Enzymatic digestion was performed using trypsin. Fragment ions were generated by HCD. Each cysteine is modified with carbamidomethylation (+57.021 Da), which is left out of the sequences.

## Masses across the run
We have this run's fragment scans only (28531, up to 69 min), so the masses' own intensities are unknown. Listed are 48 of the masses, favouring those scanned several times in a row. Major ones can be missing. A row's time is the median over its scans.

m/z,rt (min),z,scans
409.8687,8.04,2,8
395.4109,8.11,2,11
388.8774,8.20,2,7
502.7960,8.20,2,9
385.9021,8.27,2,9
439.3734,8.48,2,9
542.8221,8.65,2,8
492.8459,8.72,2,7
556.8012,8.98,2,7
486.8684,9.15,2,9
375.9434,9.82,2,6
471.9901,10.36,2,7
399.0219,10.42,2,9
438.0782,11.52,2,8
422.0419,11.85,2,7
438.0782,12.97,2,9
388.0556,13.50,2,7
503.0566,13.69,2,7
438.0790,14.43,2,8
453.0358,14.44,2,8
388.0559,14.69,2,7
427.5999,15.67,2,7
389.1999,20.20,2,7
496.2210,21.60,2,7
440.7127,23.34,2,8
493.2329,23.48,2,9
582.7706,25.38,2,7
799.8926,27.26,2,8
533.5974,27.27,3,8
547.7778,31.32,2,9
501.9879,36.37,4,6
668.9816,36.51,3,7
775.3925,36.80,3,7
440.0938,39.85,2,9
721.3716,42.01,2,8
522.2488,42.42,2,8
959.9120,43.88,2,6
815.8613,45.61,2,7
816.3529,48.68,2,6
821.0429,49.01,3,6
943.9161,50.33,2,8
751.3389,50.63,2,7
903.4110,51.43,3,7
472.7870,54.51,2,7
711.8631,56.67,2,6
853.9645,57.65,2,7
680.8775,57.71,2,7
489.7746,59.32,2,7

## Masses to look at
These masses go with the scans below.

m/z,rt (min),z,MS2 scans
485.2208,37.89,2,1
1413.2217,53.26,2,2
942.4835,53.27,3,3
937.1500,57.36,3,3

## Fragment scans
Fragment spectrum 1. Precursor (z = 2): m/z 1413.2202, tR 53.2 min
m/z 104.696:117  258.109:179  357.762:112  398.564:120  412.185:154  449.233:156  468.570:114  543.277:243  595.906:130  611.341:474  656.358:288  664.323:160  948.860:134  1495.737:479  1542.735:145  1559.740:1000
Peptide: IQETALPTLLADPPQNM(+15.99)IAQSQSGTGK
Estimated confidence: 60%
Labelled peaks: 449.233 y5+; 664.323 y7+; 1559.740 y15+; 543.277 b5+; 656.358 b6+; 1495.737 y15-CH4SO+; 258.109 int(QE); 611.341 int(PTLLAD)

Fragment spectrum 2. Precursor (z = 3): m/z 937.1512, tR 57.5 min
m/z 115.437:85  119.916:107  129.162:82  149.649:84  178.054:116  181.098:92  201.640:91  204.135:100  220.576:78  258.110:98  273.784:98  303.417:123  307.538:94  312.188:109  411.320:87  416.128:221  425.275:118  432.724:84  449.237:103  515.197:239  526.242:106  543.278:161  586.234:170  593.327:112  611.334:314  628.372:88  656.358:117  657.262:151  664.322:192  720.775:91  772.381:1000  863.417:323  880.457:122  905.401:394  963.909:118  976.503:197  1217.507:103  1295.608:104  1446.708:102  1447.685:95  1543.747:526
Peptide: IQETALPTLLADPPQNMIAQSQSGTGK
Estimated confidence: 90%
Labelled peaks: 204.135 y2+; 449.237 y5+; 664.322 y7+; 863.417 y9+; 976.503 y10+; 1446.708 y14+; 1543.747 y15+; 772.381 y15++; 543.278 b5+; 656.358 b6+; 526.242 b5-NH3+; 258.110 int(QE); 425.275 int(LPTL)

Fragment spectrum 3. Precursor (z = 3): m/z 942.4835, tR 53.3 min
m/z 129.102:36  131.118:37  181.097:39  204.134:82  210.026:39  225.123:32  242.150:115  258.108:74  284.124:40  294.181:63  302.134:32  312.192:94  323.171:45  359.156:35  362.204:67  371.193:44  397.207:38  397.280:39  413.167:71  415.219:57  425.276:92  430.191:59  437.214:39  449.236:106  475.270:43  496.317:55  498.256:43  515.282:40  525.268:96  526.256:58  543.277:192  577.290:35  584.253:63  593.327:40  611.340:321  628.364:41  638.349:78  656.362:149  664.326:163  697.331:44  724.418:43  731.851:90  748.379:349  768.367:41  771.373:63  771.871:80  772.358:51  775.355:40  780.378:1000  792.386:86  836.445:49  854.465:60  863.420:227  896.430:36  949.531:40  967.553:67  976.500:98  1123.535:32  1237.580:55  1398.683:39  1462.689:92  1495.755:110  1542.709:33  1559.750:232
Compared with scan 2, the neutral mass is about 16.00 Da heavier. The peaks in common include scan 2's b5+, b6+, y2+, y5+, y7+, y9+ and y10+. Moved by the same mass, divided by the ion's charge: scan 2's y14+ to 1462.689, y15+ to 1559.750, y15++ to 780.378.
Peptide: IQETALPTLLADPPQNM(+15.99)IAQSQSGTGK
Estimated confidence: 99%
Labelled peaks: 204.134 y2+; 362.204 y4+; 449.236 y5+; 225.123 y5++; 577.290 y6+; 664.326 y7+; 792.386 y8+; 863.420 y9+; 976.500 y10+; 1123.535 y11+; 1237.580 y12+; 1462.689 y14+; 731.851 y14++; 1559.750 y15+; 780.378 y15++; 242.150 b2+; 371.193 b3+; 543.277 b5+; 656.362 b6+; 854.465 b8+; 967.553 b9+; 129.102 y1-H2O+; 775.355 y8-NH3+; 1495.755 y15-CH4SO+; 1542.709 y15-NH3+; 748.379 y15-CH4SO++; 771.373 y15-H2O++; 771.871 y15-NH3++; 525.268 b5-H2O+; 526.256 b5-NH3+; 638.349 b6-H2O+; 836.445 b8-H2O+; 949.531 b9-H2O+; 515.282 a5+; 628.364 a6+; 258.108 int(QE); 284.124 int(ADP); 294.181 int(LPT-H2O); 302.134 int(ETA); 312.192 int(LPT); 323.171 int(PPQ); 359.156 int(QET); 397.207 int(LADP); 415.219 int(ETAL); 425.276 int(LPTL); 430.191 int(QETA); 437.214 int(PPQN); 584.253 int(PPQNM(+15.99)); 611.340 int(PTLLAD); 697.331 int(PPQNM(+15.99)I)

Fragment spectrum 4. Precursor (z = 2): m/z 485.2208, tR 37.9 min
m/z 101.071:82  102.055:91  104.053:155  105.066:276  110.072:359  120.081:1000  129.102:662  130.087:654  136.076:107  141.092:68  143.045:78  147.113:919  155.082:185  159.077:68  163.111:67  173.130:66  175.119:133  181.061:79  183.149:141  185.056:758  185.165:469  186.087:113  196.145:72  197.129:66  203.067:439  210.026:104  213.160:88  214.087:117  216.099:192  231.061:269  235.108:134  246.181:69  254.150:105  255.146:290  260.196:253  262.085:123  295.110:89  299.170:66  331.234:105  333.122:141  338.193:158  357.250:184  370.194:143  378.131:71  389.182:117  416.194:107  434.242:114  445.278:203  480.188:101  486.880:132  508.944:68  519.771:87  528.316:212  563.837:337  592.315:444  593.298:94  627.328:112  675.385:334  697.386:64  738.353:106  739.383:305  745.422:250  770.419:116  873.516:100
Peptide: DDFM(+15.99)NAIK
Estimated confidence: 99%
Labelled peaks: 147.113 y1+; 260.196 y2+; 331.234 y3+; 445.278 y4+; 592.315 y5+; 739.383 y6+; 370.194 y6++; 231.061 b2+; 378.131 b3+; 129.102 y1-H2O+; 130.087 y1-NH3+; 528.316 y5-CH4SO+; 675.385 y6-CH4SO+; 338.193 y6-CH4SO++; 203.067 a2+; 299.170 int(NAI); 333.122 int(M(+15.99)NA); 480.188 int(FM(+15.99)NA); 104.053 M immonium; 120.081 F immonium

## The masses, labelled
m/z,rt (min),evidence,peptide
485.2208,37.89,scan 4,DDFM(+15.99)NAIK
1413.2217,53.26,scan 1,IQETALPTLLADPPQNM(+15.99)IAQSQSGTGK (uncertain)
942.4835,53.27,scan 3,IQETALPTLLADPPQNM(+15.99)IAQSQSGTGK
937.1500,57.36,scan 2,IQETALPTLLADPPQNMIAQSQSGTGK